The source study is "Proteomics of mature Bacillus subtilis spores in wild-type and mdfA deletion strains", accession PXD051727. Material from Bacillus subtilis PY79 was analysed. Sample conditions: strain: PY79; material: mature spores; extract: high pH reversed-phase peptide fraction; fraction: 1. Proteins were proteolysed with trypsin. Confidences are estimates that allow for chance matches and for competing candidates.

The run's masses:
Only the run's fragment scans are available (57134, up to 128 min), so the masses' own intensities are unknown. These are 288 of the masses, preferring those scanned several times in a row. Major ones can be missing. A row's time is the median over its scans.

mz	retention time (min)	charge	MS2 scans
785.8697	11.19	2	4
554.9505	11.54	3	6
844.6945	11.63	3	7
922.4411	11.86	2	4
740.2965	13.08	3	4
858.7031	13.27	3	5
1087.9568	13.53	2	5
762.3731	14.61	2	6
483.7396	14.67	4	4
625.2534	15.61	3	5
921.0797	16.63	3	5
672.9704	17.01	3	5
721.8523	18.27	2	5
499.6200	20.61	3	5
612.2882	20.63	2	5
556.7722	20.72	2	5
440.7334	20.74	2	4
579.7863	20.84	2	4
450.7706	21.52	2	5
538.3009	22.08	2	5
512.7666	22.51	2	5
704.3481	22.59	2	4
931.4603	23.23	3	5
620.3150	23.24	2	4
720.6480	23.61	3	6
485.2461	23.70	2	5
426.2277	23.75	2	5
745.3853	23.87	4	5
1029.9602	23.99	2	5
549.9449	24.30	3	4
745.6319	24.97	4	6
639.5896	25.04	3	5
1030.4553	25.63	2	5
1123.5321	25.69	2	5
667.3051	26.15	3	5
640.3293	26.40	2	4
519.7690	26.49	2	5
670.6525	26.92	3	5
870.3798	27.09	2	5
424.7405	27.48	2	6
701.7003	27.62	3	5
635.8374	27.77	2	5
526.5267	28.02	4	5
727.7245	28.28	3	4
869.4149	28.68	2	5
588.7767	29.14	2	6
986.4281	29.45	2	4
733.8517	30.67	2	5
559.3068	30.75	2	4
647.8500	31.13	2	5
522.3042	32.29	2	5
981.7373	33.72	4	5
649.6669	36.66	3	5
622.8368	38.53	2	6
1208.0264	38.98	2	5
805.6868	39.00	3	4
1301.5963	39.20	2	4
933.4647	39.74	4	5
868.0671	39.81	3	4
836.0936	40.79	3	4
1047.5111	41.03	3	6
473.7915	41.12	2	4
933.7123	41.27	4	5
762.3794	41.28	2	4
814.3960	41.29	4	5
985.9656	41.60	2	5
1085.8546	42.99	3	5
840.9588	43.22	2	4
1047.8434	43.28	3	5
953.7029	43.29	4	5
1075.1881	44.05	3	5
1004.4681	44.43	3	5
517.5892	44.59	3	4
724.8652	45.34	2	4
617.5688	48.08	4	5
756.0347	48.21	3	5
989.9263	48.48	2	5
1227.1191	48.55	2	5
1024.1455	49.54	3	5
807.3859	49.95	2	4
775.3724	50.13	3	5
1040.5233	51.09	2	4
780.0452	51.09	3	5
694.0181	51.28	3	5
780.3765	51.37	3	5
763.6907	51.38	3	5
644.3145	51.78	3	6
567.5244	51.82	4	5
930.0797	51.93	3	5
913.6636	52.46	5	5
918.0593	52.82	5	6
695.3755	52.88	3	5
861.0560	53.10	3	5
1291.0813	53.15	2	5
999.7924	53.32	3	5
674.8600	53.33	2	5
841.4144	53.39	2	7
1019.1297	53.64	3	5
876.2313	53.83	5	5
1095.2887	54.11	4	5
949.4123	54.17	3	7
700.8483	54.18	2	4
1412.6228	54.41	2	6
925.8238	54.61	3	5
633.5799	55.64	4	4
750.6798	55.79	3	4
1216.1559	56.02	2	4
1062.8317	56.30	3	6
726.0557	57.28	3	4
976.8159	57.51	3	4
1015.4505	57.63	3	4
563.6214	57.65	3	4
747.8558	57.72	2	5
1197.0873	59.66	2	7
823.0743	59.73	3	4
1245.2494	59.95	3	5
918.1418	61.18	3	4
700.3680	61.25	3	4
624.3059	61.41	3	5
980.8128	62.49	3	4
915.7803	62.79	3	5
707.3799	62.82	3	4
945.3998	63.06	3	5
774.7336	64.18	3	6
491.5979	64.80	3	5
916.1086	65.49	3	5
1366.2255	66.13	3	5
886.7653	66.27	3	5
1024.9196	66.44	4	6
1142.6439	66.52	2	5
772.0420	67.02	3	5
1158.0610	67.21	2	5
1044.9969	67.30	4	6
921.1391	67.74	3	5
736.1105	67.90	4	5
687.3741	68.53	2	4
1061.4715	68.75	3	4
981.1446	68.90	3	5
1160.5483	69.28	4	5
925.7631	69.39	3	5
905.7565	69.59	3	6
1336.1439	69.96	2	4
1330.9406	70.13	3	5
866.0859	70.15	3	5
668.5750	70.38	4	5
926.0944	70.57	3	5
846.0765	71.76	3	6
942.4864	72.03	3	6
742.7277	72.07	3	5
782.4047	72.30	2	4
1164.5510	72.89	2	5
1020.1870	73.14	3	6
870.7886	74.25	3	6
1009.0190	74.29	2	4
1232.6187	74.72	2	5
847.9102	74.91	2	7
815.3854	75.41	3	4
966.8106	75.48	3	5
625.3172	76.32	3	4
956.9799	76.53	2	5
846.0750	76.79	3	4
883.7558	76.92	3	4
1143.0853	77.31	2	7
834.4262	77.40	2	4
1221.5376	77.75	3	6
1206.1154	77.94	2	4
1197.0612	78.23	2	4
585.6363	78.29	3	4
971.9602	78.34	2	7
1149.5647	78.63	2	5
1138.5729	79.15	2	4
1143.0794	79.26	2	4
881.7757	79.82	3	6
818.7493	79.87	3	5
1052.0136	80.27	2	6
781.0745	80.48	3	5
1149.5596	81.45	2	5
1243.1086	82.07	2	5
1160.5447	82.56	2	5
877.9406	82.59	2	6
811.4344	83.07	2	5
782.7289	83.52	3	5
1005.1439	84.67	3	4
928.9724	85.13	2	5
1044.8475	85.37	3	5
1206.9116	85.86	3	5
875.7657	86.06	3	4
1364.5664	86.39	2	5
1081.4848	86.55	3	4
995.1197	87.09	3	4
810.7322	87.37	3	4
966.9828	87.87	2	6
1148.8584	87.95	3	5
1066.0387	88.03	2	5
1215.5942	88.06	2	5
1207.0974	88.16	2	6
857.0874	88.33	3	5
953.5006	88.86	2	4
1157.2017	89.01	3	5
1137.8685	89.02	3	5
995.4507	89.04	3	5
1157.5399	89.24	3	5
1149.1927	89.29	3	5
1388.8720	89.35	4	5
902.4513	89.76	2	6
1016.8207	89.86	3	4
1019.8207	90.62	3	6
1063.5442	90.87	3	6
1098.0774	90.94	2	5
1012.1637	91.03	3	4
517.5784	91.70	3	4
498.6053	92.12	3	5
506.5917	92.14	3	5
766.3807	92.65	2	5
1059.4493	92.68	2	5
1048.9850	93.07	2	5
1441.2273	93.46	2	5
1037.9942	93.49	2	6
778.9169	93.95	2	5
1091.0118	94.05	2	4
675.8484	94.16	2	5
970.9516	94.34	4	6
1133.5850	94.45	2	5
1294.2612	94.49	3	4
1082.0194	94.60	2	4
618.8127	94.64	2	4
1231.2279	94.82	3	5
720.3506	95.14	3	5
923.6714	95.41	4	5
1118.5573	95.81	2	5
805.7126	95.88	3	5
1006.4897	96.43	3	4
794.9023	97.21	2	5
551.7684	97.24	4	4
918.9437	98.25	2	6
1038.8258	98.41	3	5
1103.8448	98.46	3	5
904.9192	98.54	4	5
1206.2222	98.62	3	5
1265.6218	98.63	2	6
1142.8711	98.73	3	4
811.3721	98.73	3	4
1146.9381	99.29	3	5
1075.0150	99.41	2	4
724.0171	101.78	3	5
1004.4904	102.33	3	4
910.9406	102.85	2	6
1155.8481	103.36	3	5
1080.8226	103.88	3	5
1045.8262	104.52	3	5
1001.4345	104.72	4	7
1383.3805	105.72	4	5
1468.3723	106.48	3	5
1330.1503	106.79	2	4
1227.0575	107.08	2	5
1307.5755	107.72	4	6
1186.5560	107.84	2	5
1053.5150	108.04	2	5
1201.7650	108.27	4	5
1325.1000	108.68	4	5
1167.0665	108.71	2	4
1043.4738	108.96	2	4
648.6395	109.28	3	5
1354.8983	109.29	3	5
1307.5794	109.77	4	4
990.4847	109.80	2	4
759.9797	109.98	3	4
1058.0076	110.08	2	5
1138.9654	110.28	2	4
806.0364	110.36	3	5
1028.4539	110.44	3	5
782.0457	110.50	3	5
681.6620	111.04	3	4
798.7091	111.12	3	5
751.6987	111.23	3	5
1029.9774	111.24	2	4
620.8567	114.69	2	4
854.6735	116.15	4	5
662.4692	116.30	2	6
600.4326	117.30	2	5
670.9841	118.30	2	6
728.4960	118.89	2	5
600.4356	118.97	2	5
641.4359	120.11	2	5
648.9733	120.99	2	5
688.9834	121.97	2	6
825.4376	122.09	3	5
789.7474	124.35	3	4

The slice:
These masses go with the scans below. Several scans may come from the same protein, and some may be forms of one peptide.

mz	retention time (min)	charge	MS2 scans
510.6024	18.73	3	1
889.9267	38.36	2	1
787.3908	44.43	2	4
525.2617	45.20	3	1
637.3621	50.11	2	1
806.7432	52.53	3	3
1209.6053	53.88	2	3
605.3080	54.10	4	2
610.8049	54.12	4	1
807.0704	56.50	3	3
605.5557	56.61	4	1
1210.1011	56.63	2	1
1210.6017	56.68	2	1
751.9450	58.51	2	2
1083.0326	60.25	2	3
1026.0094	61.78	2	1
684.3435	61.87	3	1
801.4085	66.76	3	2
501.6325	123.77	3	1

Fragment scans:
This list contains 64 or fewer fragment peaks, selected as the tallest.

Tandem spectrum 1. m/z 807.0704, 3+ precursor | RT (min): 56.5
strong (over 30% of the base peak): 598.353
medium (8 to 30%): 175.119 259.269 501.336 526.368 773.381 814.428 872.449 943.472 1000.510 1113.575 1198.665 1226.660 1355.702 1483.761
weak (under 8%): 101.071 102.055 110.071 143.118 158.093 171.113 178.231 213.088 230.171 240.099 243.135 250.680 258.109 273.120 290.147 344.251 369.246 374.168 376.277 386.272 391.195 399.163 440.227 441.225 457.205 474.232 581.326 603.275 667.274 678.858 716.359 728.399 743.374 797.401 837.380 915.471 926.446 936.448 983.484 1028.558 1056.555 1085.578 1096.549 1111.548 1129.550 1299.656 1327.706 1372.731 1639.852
Peak labels:
101.071,immonium Q
102.055,immonium E
143.118,int(LG-CO)
158.093,y1-NH3
171.113,int(LG)
175.119,y1
213.088,int(PN(deam))
230.171,intact tag
240.099,int(EQ-H2O)
243.135,int(EL)
258.109,int(EQ)
273.120,y2-NH3
290.147,y2
374.168,y3-NH3
386.272,b1
391.195,y3
474.232,y4-CH4SO
581.326,b3-NH3
598.353,b3
603.275,y5-CH4SO
667.274,y5
716.359,y6-CH4SO
773.381,y7-CH4SO
797.401,b5-NH3
814.428,b5
837.380,y7
872.449,y8-CH4SO
915.471,a6
926.446,b6-NH3
936.448,y8
943.472,b6
1000.510,y9-CH4SO
1028.558,a7
1056.555,b7
1085.578,a8
1096.549,b8-NH3
1113.575,b8
1129.550,y10-CH4SO
1198.665,a9
1226.660,b9
1299.656,y12-CH4SO
1327.706,a10
1355.702,b10
1483.761,b11
1639.852,b13
Best match: (tmt)-RPN(deam)TDELGLEQVGIEM(ox)TDR
Assignment confidence: 0.98

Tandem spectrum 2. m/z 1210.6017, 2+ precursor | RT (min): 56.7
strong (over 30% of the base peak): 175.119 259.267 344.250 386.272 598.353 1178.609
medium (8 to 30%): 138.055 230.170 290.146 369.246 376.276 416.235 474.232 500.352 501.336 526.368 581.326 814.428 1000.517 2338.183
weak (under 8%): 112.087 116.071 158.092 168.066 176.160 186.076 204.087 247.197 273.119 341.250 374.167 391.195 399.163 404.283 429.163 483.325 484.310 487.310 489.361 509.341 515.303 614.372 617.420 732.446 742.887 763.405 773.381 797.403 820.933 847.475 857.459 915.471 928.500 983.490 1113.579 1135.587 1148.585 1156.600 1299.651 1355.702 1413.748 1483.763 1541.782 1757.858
Peak labels:
112.087,immonium R-NH3
158.092,y1-NH3
175.119,y1
230.170,intact tag
273.119,y2-NH3
290.146,y2
374.167,y3-NH3
386.272,b1
391.195,y3
429.163,int(PN(deam)TD)
474.232,y4-CH4SO
483.325,b2
581.326,b3-NH3
598.353,b3
773.381,y7-CH4SO
797.403,b5-NH3
814.428,b5
1113.579,b8
1299.651,y12-CH4SO
1355.702,b10
1483.763,b11
1541.782,y14-CH4SO
1757.858,y16-CH4SO
Best match: (tmt)-RPN(deam)TDELGLEQVGIEM(ox)TDR picked at isotope +1
Assignment confidence: 0.90

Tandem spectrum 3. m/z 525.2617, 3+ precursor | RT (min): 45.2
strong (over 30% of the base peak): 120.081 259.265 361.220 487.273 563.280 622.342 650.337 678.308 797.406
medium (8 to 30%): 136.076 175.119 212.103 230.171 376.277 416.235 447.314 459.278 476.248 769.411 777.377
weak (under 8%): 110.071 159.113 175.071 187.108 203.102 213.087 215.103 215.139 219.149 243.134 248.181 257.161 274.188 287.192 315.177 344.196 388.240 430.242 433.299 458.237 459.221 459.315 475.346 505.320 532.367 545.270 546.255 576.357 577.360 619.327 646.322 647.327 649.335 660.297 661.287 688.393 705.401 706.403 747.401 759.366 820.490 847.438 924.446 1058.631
Peak labels:
120.081,immonium F
136.076,immonium Y
159.113,int(SV-CO)
175.119,y1
187.108,int(SV)
215.103,int(VD)
230.171,intact tag
257.161,y2-NH3
274.188,y2
287.192,b1
344.196,y3-NH3
361.220,y3
388.240,a2
416.235,b2
458.237,y4-H2O
459.221,y4-NH3
459.278,a3
476.248,y4
487.273,b3
545.270,y5-H2O
546.255,y5-NH3
563.280,y5
622.342,a4
650.337,b4
660.297,y6-H2O
661.287,y6-NH3
678.308,y6
759.366,y7-H2O
769.411,a5
777.377,y7
797.406,b5
924.446,y8
Best match: (tmt)-GEAYFVDSN(deam)SVR
Assignment confidence: 0.99

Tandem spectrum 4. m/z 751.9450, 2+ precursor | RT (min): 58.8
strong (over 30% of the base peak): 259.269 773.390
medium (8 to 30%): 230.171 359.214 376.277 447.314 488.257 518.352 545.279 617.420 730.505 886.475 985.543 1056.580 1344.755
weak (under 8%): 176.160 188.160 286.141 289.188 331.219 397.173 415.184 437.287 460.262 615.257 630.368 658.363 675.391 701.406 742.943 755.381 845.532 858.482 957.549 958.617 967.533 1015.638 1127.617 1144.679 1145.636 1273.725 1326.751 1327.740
Peak labels:
230.171,intact tag
286.141,int(GLD)
331.219,a1
359.214,b1
376.277,y1
415.184,int(EGLD)
447.314,y2
460.262,a2
488.257,b2
518.352,y3
545.279,b3
617.420,y4
630.368,a4
658.363,b4
730.505,y5
742.943,prec-H2O 2+
755.381,b5-H2O
773.390,b5
845.532,y6
858.482,a6
886.475,b6
957.549,a7
958.617,y7
967.533,b7-H2O
985.543,b7
1015.638,y8
1056.580,b8
1127.617,b9
1144.679,y9
Best match: (tmt)-EEGLDIVAAK(tmt)
Assignment confidence: 0.99

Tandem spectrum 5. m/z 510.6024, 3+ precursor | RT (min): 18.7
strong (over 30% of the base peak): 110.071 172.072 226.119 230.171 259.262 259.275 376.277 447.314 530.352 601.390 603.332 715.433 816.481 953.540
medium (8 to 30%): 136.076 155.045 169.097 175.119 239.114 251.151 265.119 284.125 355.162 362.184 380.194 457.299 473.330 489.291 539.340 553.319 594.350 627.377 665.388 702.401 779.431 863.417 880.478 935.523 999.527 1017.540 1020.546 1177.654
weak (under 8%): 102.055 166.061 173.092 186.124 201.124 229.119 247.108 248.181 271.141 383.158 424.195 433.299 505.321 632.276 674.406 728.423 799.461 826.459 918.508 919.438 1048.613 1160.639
Peak labels:
102.055,immonium E
110.071,immonium H
155.045,b2-NH3
172.072,b2
230.171,intact tag
271.141,b3
362.184,int(EIH-H2O)
376.277,y1
380.194,int(EIH)
383.158,b4-NH3
424.195,int(HTNA)
447.314,y2
530.352,y3-CH4SO
594.350,y3
601.390,y4-CH4SO
665.388,y4
715.433,y5-CH4SO
779.431,y5
816.481,y6-CH4SO
880.478,y6
919.438,b9-NH3
953.540,y7-CH4SO
999.527,y7-H2O
1017.540,y7
Best match: GNVEIHTNAM(ox)AK(tmt)
Assignment confidence: 0.99

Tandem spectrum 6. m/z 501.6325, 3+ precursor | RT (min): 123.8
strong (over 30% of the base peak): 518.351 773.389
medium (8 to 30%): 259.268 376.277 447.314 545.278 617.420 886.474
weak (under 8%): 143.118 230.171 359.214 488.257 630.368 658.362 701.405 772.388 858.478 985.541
The same neutral mass as scan 4, in a different charge state, but 65 min later. The peaks in common include scan 4's b4, b5, b6, b7, y1, y2, y3 and y4.
Peak labels:
230.171,intact tag
359.214,b1
376.277,y1
447.314,y2
488.257,b2
518.351,y3
545.278,b3
617.420,y4
630.368,a4
658.362,b4
773.389,b5
858.478,a6
886.474,b6
985.541,b7
Best match: (tmt)-EEGLDIVAAK(tmt)
Assignment confidence: 0.99

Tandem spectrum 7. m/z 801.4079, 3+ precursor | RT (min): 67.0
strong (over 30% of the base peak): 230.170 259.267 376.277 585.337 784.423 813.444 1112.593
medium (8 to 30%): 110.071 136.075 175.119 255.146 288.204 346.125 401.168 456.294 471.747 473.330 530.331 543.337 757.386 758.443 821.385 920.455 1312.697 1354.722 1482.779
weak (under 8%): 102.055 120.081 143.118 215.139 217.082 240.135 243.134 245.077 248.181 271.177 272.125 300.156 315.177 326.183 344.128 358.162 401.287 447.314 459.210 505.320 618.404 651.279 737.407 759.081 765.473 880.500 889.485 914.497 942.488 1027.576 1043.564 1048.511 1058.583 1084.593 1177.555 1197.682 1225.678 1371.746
Peak labels:
102.055,immonium E
175.119,y1
230.170,intact tag
300.156,int(ELG)
346.125,int(TDE)
358.162,int(DEL)
459.210,int(TDEL)
471.747,b6 2+
651.279,y5
813.444,b5
821.385,y7
914.497,a6
920.455,y8
942.488,b6
1048.511,y9
1084.593,a8
1112.593,b8
1177.555,y10
1197.682,a9
1225.678,b9
1354.722,b10
1482.779,b11
Best match: (tmt)-RPNTDELGLEQVGIEMTDR
Assignment confidence: 0.99

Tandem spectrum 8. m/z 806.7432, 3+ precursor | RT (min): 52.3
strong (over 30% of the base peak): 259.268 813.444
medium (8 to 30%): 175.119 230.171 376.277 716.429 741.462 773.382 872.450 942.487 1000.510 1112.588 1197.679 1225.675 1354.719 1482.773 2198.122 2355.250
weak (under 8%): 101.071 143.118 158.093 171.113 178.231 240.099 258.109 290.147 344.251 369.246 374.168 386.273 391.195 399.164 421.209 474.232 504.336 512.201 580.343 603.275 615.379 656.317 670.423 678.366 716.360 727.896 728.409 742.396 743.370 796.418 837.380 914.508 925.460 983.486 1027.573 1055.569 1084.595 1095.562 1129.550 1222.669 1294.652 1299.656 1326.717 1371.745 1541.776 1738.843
Compared with scan 1, the neutral mass is about 0.98 Da lighter. Shared peaks include that scan's b1, y1, y2, y3 and y7. Moved by the same mass: scan 1's b5 to 813.444, b6 to 942.487, b7 to 1055.569, b8 to 1112.588, b9 to 1225.675.
Peak labels:
101.071,immonium Q
143.118,int(LG-CO)
158.093,y1-NH3
171.113,int(LG)
175.119,y1
230.171,intact tag
240.099,int(EQ-H2O)
258.109,int(EQ)
290.147,y2
374.168,y3-NH3
386.273,b1
391.195,y3
474.232,y4-CH4SO
580.343,b3-NH3
603.275,y5-CH4SO
716.360,y6-CH4SO
773.382,y7-CH4SO
796.418,b5-NH3
813.444,b5
837.380,y7
872.450,y8-CH4SO
925.460,b6-NH3
942.487,b6
1000.510,y9-CH4SO
1027.573,a7
1055.569,b7
1084.595,a8
1095.562,b8-NH3
1112.588,b8
1129.550,y10-CH4SO
1197.679,a9
1225.675,b9
1299.656,y12-CH4SO
1326.717,a10
1354.719,b10
1482.773,b11
1541.776,y14-CH4SO
Best match: (tmt)-RPNTDELGLEQVGIEM(ox)TDR
Assignment confidence: 0.99

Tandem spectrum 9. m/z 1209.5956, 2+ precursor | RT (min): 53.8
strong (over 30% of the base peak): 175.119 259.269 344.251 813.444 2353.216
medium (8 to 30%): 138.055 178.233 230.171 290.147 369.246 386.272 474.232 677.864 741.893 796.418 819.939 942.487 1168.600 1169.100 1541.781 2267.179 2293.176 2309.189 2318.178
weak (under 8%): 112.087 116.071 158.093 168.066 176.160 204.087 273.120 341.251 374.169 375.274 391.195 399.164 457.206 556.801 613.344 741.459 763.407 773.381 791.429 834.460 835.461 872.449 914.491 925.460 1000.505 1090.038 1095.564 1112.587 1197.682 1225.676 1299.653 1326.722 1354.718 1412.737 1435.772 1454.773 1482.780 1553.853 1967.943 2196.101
The same neutral mass as scan 8, in a different charge state. Shared peaks include that scan's b6, b8, b9, b10, b11, y1, y2 and y3.
Peak labels:
112.087,immonium R-NH3
158.093,y1-NH3
175.119,y1
230.171,intact tag
273.120,y2-NH3
290.147,y2
374.169,y3-NH3
386.272,b1
391.195,y3
474.232,y4-CH4SO
613.344,b9 2+
677.864,b10 2+
741.893,b11 2+
773.381,y7-CH4SO
791.429,b12 2+
796.418,b5-NH3
813.444,b5
819.939,b13 2+
872.449,y8-CH4SO
914.491,a6
925.460,b6-NH3
942.487,b6
1000.505,y9-CH4SO
1095.564,b8-NH3
1112.587,b8
1197.682,a9
1225.676,b9
1299.653,y12-CH4SO
1326.722,a10
1354.718,b10
1412.737,y13-CH4SO
1482.780,b11
1541.781,y14-CH4SO
Best match: (tmt)-RPNTDELGLEQVGIEM(ox)TDR
Assignment confidence: 0.90

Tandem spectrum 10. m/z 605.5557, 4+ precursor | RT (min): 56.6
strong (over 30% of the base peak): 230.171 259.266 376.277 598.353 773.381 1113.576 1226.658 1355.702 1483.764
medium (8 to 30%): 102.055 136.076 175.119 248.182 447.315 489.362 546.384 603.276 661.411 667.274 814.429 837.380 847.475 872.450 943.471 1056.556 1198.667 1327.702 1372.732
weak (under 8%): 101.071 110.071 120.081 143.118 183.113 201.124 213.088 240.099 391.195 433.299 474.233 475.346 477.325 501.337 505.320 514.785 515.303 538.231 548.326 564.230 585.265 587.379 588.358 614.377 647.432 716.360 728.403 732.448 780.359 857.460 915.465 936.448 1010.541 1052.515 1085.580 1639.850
The same neutral mass as scan 1, at another charge and at about the same time. Recurring here: that scan's b10, b11, b13, y1, y3, y5, y7 and y8.
Peak labels:
101.071,immonium Q
102.055,immonium E
175.119,y1
213.088,int(PN(deam))
230.171,intact tag
391.195,y3
474.233,y4-CH4SO
538.231,y4
598.353,b3
603.276,y5-CH4SO
667.274,y5
716.360,y6-CH4SO
773.381,y7-CH4SO
780.359,y6
814.429,b5
837.380,y7
872.450,y8-CH4SO
936.448,y8
943.471,b6
1056.556,b7
1085.580,a8
1113.576,b8
1198.667,a9
1226.658,b9
1327.702,a10
1355.702,b10
1483.764,b11
1639.850,b13
Best match: (tmt)-RPN(deam)TDELGLEQVGIEM(ox)TDR
Assignment confidence: 0.90
Alternatives: (tmt)-R(cit)PNTDELGLEQVGIEM(ox)TDR [0.05]

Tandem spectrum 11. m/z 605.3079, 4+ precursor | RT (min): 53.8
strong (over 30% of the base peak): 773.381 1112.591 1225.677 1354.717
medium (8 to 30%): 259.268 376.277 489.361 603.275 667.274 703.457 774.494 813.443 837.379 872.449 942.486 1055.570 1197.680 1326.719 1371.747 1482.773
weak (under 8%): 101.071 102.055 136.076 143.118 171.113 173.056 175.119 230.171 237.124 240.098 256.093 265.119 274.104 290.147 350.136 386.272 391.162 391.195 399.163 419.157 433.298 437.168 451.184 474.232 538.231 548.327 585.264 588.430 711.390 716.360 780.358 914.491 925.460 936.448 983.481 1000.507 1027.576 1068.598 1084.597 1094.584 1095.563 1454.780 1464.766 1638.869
The same neutral mass as scan 8, at another charge, but 2 min later. Shared peaks include scan 8's b8, b9, b10, b11, y1, y2, y3 and y7.
Peak labels:
101.071,immonium Q
102.055,immonium E
143.118,int(LG-CO)
171.113,int(LG)
175.119,y1
230.171,intact tag
290.147,y2
386.272,b1
391.195,y3
474.232,y4-CH4SO
538.231,y4
603.275,y5-CH4SO
667.274,y5
716.360,y6-CH4SO
773.381,y7-CH4SO
780.358,y6
813.443,b5
837.379,y7
872.449,y8-CH4SO
914.491,a6
925.460,b6-NH3
936.448,y8
942.486,b6
1000.507,y9-CH4SO
1027.576,a7
1055.570,b7
1084.597,a8
1094.584,b8-H2O
1095.563,b8-NH3
1112.591,b8
1197.680,a9
1225.677,b9
1326.719,a10
1354.717,b10
1454.780,a11
1464.766,b11-H2O
1482.773,b11
1638.869,b13
Best match: (tmt)-RPNTDELGLEQVGIEM(ox)TDR
Assignment confidence: 0.99

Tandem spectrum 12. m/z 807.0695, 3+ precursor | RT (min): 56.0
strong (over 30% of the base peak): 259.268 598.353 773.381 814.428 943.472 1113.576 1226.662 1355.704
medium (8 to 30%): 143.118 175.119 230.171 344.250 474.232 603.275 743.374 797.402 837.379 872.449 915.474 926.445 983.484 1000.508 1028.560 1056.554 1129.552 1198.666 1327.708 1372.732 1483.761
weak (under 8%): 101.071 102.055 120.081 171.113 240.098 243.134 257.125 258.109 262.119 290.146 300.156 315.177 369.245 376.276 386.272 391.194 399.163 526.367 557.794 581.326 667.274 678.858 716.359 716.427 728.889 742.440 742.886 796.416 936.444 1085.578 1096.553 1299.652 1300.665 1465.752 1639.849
The same precursor as scan 1. Shared peaks include that scan's b11, b13, y1, y2, y3, y5, y7 and y8.
Peak labels:
101.071,immonium Q
102.055,immonium E
143.118,int(LG-CO)
171.113,int(LG)
175.119,y1
230.171,intact tag
240.098,int(EQ-H2O)
243.134,int(EL)
258.109,int(EQ)
290.146,y2
300.156,int(ELG)
386.272,b1
391.194,y3
474.232,y4-CH4SO
581.326,b3-NH3
598.353,b3
603.275,y5-CH4SO
667.274,y5
716.359,y6-CH4SO
773.381,y7-CH4SO
796.416,b5-H2O
797.402,b5-NH3
814.428,b5
837.379,y7
872.449,y8-CH4SO
915.474,a6
926.445,b6-NH3
936.444,y8
943.472,b6
1000.508,y9-CH4SO
1028.560,a7
1056.554,b7
1085.578,a8
1096.553,b8-NH3
1113.576,b8
1129.552,y10-CH4SO
1198.666,a9
1226.662,b9
1299.652,y12-CH4SO
1300.665,y12-CH4SO iso1
1327.708,a10
1355.704,b10
1465.752,b11-H2O
1483.761,b11
1639.849,b13
Best match: (tmt)-RPN(deam)TDELGLEQVGIEM(ox)TDR
Assignment confidence: 0.95

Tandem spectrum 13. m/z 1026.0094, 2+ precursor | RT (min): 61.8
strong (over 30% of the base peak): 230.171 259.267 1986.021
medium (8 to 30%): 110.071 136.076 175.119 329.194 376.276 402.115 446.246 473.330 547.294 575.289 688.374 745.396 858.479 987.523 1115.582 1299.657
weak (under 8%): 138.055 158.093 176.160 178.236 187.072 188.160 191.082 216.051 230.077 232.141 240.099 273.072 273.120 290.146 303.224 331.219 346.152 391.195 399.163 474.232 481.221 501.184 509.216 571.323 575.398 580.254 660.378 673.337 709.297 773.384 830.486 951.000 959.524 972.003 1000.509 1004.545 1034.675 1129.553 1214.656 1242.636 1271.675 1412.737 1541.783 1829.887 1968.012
Against scan 9, the neutral mass is about 367.17 Da lighter. Recurring here: scan 9's y1, y2 and y3. Moved by the same mass: that scan's b10 to 987.523 (b7 here), b11 to 1115.582 (b8 here).
Peak labels:
158.093,y1-NH3
175.119,y1
230.171,intact tag
273.120,y2-NH3
290.146,y2
303.224,a1
331.219,b1
391.195,y3
446.246,b2
474.232,y4-CH4SO
547.294,a3
575.289,b3
660.378,a4
688.374,b4
745.396,b5
773.384,y7-CH4SO
830.486,a6
858.479,b6
959.524,a7
987.523,b7
1000.509,y9-CH4SO
1115.582,b8
1129.553,y10-CH4SO
1214.656,b9
1242.636,y11-CH4SO
1271.675,b10
1299.657,y12-CH4SO
1412.737,y13-CH4SO
1541.783,y14-CH4SO
Best match: (tmt)-TDELGLEQVGIEM(ox)TDR
Assignment confidence: 0.99

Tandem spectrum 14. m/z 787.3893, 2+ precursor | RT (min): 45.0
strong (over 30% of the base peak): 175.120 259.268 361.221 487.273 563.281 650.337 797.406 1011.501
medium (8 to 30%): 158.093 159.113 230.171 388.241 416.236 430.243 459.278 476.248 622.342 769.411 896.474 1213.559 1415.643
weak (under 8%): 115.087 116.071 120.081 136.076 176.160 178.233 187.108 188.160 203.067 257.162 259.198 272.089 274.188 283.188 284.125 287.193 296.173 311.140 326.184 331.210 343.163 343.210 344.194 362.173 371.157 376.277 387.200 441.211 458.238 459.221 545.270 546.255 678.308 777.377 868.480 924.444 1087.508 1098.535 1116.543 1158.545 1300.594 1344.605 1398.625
The same neutral mass as scan 3, in a different charge state and at about the same time. Recurring here: that scan's y1, y2, y3, y4, y5, y6, y7 and y8.
Peak labels:
120.081,immonium F
136.076,immonium Y
158.093,y1-NH3
159.113,int(SV-CO)
175.120,y1
187.108,int(SV)
203.067,int(DS)
230.171,intact tag
257.162,y2-NH3
259.198,a1
274.188,y2
287.193,b1
311.140,int(YF)
343.210,y3-H2O
344.194,y3-NH3
361.221,y3
362.173,int(FVD)
388.241,a2
416.236,b2
458.238,y4-H2O
459.221,y4-NH3
459.278,a3
476.248,y4
487.273,b3
545.270,y5-H2O
546.255,y5-NH3
563.281,y5
622.342,a4
650.337,b4
678.308,y6
769.411,a5
777.377,y7
797.406,b5
868.480,a6
896.474,b6
924.444,y8
1011.501,b7
1087.508,y9
1098.535,b8
1158.545,y10
1213.559,b9
1300.594,b10
Best match: (tmt)-GEAYFVDSN(deam)SVR
Assignment confidence: 0.99

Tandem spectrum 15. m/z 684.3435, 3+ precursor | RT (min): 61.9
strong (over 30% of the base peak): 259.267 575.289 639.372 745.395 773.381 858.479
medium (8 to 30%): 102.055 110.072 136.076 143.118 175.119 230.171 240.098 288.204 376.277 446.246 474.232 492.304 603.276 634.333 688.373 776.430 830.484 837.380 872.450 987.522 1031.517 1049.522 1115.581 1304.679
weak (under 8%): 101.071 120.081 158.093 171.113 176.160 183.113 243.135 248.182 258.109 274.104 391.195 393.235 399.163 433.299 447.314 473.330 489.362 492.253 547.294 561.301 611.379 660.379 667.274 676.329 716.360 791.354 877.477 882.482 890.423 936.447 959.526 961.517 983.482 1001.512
Same neutral mass as scan 13, in a different charge state and at about the same time. Shared peaks include that scan's b3, b4, b5, b6, b7, b8, y1 and y3.
Peak labels:
101.071,immonium Q
102.055,immonium E
158.093,y1-NH3
175.119,y1
230.171,intact tag
391.195,y3
446.246,b2
474.232,y4-CH4SO
547.294,a3
575.289,b3
603.276,y5-CH4SO
660.379,a4
667.274,y5
688.373,b4
716.360,y6-CH4SO
745.395,b5
773.381,y7-CH4SO
830.484,a6
837.380,y7
858.479,b6
872.450,y8-CH4SO
936.447,y8
959.526,a7
987.522,b7
1115.581,b8
Best match: (tmt)-TDELGLEQVGIEM(ox)TDR
Assignment confidence: 0.99

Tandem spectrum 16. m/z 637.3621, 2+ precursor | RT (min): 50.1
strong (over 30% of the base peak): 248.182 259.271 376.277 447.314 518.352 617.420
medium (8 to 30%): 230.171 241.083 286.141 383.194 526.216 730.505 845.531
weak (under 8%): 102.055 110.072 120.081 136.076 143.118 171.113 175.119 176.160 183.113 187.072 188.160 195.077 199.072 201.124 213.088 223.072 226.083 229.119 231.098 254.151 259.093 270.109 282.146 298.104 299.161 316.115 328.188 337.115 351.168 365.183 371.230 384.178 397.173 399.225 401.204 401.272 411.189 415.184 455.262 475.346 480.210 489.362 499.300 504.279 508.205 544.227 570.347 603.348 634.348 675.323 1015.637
Against scan 4, the neutral mass is about 229.17 Da lighter. Recurring here: scan 4's y1, y2, y3, y4, y5, y6 and y8. Moved by the same mass: scan 4's b2 to 259.093, b3 to 316.115, b5 to 544.227.
Peak labels:
102.055,a1
143.118,int(GL-CO)
171.113,int(GL)
187.072,int(EG)
201.124,int(LD-CO)
229.119,int(LD)
230.171,intact tag
231.098,a2
241.083,b2-H2O
259.093,b2
286.141,int(GLD)
298.104,b3-H2O
316.115,b3
328.188,int(DIV)
376.277,y1
399.225,int(GLDI)
411.189,b4-H2O
415.184,int(EGLD)
447.314,y2
518.352,y3
526.216,b5-H2O
544.227,b5
617.420,y4
730.505,y5
845.531,y6
1015.637,y8
Best match: EEGLDIVAAK(tmt)
Assignment confidence: 0.99

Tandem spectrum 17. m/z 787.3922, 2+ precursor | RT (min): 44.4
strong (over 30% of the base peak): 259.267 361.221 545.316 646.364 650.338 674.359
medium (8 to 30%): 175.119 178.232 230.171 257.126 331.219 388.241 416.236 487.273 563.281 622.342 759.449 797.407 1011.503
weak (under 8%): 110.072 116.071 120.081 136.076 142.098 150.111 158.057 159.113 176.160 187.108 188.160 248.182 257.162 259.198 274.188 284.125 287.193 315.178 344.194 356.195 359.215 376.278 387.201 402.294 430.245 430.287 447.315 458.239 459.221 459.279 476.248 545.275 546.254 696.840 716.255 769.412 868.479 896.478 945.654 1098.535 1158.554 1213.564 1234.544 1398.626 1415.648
Same precursor as scan 14. Shared peaks include that scan's b8, b9, y1, y2, y3, y4, y5 and y10.
Peak labels:
120.081,immonium F
136.076,immonium Y
175.119,y1
230.171,intact tag
257.162,y2-NH3
259.198,a1
274.188,y2
287.193,b1
344.194,y3-NH3
361.221,y3
388.241,a2
416.236,b2
458.239,y4-H2O
459.221,y4-NH3
459.279,a3
476.248,y4
487.273,b3
545.275,y5-H2O
546.254,y5-NH3
563.281,y5
622.342,a4
650.338,b4
769.412,a5
797.407,b5
868.479,a6
896.478,b6
1011.503,b7
1098.535,b8
1158.554,y10
1213.564,b9
Best match: (tmt)-GEAYFVDSN(deam)SVR
Assignment confidence: 0.99

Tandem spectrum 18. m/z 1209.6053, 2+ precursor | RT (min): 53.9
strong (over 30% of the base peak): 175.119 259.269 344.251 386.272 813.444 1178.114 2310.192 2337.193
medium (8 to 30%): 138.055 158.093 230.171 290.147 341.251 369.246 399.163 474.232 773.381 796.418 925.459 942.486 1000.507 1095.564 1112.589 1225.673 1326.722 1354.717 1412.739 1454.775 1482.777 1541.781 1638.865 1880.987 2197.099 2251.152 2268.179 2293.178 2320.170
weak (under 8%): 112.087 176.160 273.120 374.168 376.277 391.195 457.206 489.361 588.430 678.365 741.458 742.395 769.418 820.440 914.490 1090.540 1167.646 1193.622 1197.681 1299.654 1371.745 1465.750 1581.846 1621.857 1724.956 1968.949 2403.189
The same neutral mass as scan 11, in a different charge state and at about the same time. The peaks in common include scan 11's b8, b9, b10, b11, b13, y1, y2 and y3.
Peak labels:
112.087,immonium R-NH3
158.093,y1-NH3
175.119,y1
230.171,intact tag
273.120,y2-NH3
290.147,y2
374.168,y3-NH3
386.272,b1
391.195,y3
474.232,y4-CH4SO
773.381,y7-CH4SO
796.418,b5-NH3
813.444,b5
914.490,a6
925.459,b6-NH3
942.486,b6
1000.507,y9-CH4SO
1095.564,b8-NH3
1112.589,b8
1197.681,a9
1225.673,b9
1299.654,y12-CH4SO
1326.722,a10
1354.717,b10
1412.739,y13-CH4SO
1454.775,a11
1465.750,b11-NH3
1482.777,b11
1541.781,y14-CH4SO
1581.846,b12
1638.865,b13
1880.987,b15
1968.949,y18-CH4SO
Best match: (tmt)-RPNTDELGLEQVGIEM(ox)TDR
Assignment confidence: 0.99

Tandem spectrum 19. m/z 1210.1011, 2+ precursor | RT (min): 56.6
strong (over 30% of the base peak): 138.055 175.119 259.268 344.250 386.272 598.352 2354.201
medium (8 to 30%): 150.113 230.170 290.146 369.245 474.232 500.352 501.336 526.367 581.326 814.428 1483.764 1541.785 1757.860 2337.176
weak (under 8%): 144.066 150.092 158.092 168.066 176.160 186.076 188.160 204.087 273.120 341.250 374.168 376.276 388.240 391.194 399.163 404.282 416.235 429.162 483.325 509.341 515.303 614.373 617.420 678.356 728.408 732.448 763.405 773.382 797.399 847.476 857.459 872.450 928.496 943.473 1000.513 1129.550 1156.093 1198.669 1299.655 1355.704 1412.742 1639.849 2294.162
Same neutral mass as scan 12, in a different charge state. Shared peaks include that scan's b5, b6, b10, b11, b13, y1, y2 and y3.
Peak labels:
158.092,y1-NH3
175.119,y1
230.170,intact tag
273.120,y2-NH3
290.146,y2
374.168,y3-NH3
386.272,b1
391.194,y3
429.162,int(PN(deam)TD)
474.232,y4-CH4SO
483.325,b2
581.326,b3-NH3
598.352,b3
678.356,b10 2+
773.382,y7-CH4SO
797.399,b5-NH3
814.428,b5
872.450,y8-CH4SO
943.473,b6
1000.513,y9-CH4SO
1129.550,y10-CH4SO
1299.655,y12-CH4SO
1355.704,b10
1412.742,y13-CH4SO
1483.764,b11
1541.785,y14-CH4SO
1639.849,b13
1757.860,y16-CH4SO
Best match: (tmt)-RPN(deam)TDELGLEQVGIEM(ox)TDR
Assignment confidence: 0.99

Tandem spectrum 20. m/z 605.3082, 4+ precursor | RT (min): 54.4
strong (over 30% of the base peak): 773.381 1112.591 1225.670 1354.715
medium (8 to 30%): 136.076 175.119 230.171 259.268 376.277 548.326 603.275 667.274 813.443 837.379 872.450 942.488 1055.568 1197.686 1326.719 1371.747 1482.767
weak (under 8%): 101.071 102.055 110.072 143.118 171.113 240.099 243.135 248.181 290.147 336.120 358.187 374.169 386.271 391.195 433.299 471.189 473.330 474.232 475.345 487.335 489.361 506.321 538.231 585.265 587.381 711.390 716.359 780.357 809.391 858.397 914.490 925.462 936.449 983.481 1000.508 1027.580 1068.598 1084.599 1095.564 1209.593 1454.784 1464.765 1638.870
The same precursor as scan 11. Recurring here: that scan's y1, y2, y3, y4, y5, y6, y7 and y8.
Peak labels:
101.071,immonium Q
102.055,immonium E
143.118,int(LG-CO)
171.113,int(LG)
175.119,y1
230.171,intact tag
243.135,int(EL)
290.147,y2
374.169,y3-NH3
386.271,b1
391.195,y3
474.232,y4-CH4SO
538.231,y4
603.275,y5-CH4SO
667.274,y5
716.359,y6-CH4SO
773.381,y7-CH4SO
780.357,y6
813.443,b5
837.379,y7
872.450,y8-CH4SO
914.490,a6
925.462,b6-NH3
936.449,y8
942.488,b6
1000.508,y9-CH4SO
1027.580,a7
1055.568,b7
1084.599,a8
1095.564,b8-NH3
1112.591,b8
1197.686,a9
1225.670,b9
1326.719,a10
1354.715,b10
1454.784,a11
1464.765,b11-H2O
1482.767,b11
1638.870,b13
Best match: (tmt)-RPNTDELGLEQVGIEM(ox)TDR
Assignment confidence: 0.99

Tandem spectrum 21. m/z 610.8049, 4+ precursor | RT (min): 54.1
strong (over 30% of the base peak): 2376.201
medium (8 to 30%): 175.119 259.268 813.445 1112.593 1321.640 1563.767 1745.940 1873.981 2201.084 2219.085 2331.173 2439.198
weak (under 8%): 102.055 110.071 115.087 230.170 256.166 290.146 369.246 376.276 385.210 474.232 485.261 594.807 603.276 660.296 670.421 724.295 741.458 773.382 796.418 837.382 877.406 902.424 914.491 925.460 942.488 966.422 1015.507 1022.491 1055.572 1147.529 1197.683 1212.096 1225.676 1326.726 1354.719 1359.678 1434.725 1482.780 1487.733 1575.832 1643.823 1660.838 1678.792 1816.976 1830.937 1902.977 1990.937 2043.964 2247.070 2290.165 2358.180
Peak labels: no ion series assigned
Best match: not identified

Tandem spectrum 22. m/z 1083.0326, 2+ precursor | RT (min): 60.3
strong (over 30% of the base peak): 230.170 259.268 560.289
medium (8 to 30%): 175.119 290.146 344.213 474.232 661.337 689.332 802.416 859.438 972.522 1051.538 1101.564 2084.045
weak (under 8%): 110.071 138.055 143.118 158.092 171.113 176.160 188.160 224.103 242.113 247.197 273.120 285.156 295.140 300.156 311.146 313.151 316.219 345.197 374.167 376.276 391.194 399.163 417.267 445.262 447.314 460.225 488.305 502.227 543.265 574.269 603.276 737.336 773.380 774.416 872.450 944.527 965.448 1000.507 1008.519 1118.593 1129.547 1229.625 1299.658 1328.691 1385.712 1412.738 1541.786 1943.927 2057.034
Relative to scan 15, this peptide measures about 114.04 Da heavier. The peaks in common include scan 15's y1 and y3. Moved by the same mass: scan 15's b2 to 560.289 (b3 here), b3 to 689.332 (b4 here), b4 to 802.416 (b5 here), b5 to 859.438 (b6 here), b6 to 972.522 (b7 here).
Peak labels:
158.092,y1-NH3
175.119,y1
230.170,intact tag
273.120,y2-NH3
285.156,int(QVG)
290.146,y2
300.156,int(ELG)
316.219,a1
344.213,b1
374.167,y3-NH3
391.194,y3
417.267,a2
445.262,b2
474.232,y4-CH4SO
543.265,b3-NH3
560.289,b3
603.276,y5-CH4SO
661.337,a4
689.332,b4
773.380,y7-CH4SO
774.416,a5
802.416,b5
859.438,b6
872.450,y8-CH4SO
944.527,a7
972.522,b7
1000.507,y9-CH4SO
1101.564,b8
1129.547,y10-CH4SO
1229.625,b9
1299.658,y12-CH4SO
1328.691,b10
1385.712,b11
1412.738,y13-CH4SO
1541.786,y14-CH4SO
Best match: (tmt)-NTDELGLEQVGIEM(ox)TDR
Assignment confidence: 0.99

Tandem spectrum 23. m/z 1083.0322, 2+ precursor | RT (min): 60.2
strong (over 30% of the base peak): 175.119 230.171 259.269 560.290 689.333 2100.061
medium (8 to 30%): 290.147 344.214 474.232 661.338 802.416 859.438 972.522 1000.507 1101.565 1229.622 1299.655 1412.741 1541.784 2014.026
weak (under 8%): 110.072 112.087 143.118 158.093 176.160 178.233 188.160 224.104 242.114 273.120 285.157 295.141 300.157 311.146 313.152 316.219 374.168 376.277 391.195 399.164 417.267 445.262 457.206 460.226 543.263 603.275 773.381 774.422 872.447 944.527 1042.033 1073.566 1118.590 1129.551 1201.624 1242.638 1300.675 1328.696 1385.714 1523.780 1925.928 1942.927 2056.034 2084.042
The same precursor as scan 22 and at about the same time. Shared peaks include that scan's b7, b8, b9, b10, b11, y1, y2 and y3.
Peak labels:
112.087,immonium R-NH3
158.093,y1-NH3
175.119,y1
230.171,intact tag
273.120,y2-NH3
285.157,int(QVG)
290.147,y2
300.157,int(ELG)
316.219,a1
344.214,b1
374.168,y3-NH3
391.195,y3
417.267,a2
445.262,b2
474.232,y4-CH4SO
543.263,b3-NH3
560.290,b3
603.275,y5-CH4SO
661.338,a4
689.333,b4
773.381,y7-CH4SO
774.422,a5
802.416,b5
859.438,b6
872.447,y8-CH4SO
944.527,a7
972.522,b7
1000.507,y9-CH4SO
1073.566,a8
1101.565,b8
1129.551,y10-CH4SO
1201.624,a9
1229.622,b9
1242.638,y11-CH4SO
1299.655,y12-CH4SO
1328.696,b10
1385.714,b11
1412.741,y13-CH4SO
1541.784,y14-CH4SO
Best match: (tmt)-NTDELGLEQVGIEM(ox)TDR
Assignment confidence: 0.99

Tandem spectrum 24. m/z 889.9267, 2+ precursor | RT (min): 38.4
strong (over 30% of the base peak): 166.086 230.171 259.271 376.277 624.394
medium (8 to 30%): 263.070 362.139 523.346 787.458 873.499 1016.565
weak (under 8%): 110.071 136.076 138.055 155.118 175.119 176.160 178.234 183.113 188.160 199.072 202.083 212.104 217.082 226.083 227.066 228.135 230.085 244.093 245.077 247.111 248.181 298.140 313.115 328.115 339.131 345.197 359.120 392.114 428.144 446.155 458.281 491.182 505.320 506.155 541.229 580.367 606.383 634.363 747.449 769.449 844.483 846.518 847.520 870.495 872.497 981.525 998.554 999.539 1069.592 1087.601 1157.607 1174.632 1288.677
Peak labels:
136.076,immonium Y
183.113,b2-CH4SO
230.171,intact tag
247.111,b2
298.140,b3-CH4SO
359.120,int(DEN)
362.139,b3
376.277,y1
392.114,int(M(ox)DE)
446.155,int(DENS)
491.182,b4
506.155,int(M(ox)DEN)
523.346,y2
541.229,b5-CH4SO
606.383,y3-H2O
624.394,y3
769.449,y4-H2O
787.458,y4
870.495,y5-H2O
998.554,y6-H2O
999.539,y6-NH3
1016.565,y6
1069.592,y7-H2O
1087.601,y7
1157.607,y8-NH3
1174.632,y8
1288.677,y9
Best match: VM(ox)DENSAQTYTFK(tmt)
Assignment confidence: 0.99

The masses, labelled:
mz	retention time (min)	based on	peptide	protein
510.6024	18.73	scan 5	GNVEIHTNAM(ox)AK(tmt)	pdhD
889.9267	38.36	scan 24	VM(ox)DENSAQTYTFK(tmt)	pdhD
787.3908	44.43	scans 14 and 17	(tmt)-GEAYFVDSN(deam)SVR	pdhD
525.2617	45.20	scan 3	(tmt)-GEAYFVDSN(deam)SVR	pdhD
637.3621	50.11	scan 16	EEGLDIVAAK(tmt)	pdhD
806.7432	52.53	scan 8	(tmt)-RPNTDELGLEQVGIEM(ox)TDR	pdhD
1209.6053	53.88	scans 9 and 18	(tmt)-RPNTDELGLEQVGIEM(ox)TDR	pdhD
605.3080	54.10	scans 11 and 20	(tmt)-RPNTDELGLEQVGIEM(ox)TDR	pdhD
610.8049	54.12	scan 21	unassigned	-
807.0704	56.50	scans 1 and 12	(tmt)-RPN(deam)TDELGLEQVGIEM(ox)TDR	pdhD
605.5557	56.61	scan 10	(tmt)-RPN(deam)TDELGLEQVGIEM(ox)TDR (site uncertain)	pdhD
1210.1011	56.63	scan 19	(tmt)-RPN(deam)TDELGLEQVGIEM(ox)TDR	pdhD
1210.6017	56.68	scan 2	(tmt)-RPN(deam)TDELGLEQVGIEM(ox)TDR picked at isotope +1	pdhD
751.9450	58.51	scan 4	(tmt)-EEGLDIVAAK(tmt)	pdhD
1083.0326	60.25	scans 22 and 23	(tmt)-NTDELGLEQVGIEM(ox)TDR	pdhD
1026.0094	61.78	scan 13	(tmt)-TDELGLEQVGIEM(ox)TDR	pdhD
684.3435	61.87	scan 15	(tmt)-TDELGLEQVGIEM(ox)TDR	pdhD
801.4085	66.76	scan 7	(tmt)-RPNTDELGLEQVGIEMTDR	pdhD
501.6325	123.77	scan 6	(tmt)-EEGLDIVAAK(tmt)	pdhD

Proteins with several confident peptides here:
- Scans 1, 2, 3, 4, 5, 6, 7, 8, 9, 10, 11, 12, 13, 14, 15, 16, 17, 18, 19, 20, 22, 23 and 24: 7 peptides of Dihydrolipoyl dehydrogenase (pdhD, P21880). These scans cover residues 117-141, 231-242, 276-294 and 371-380 of its 470 residues.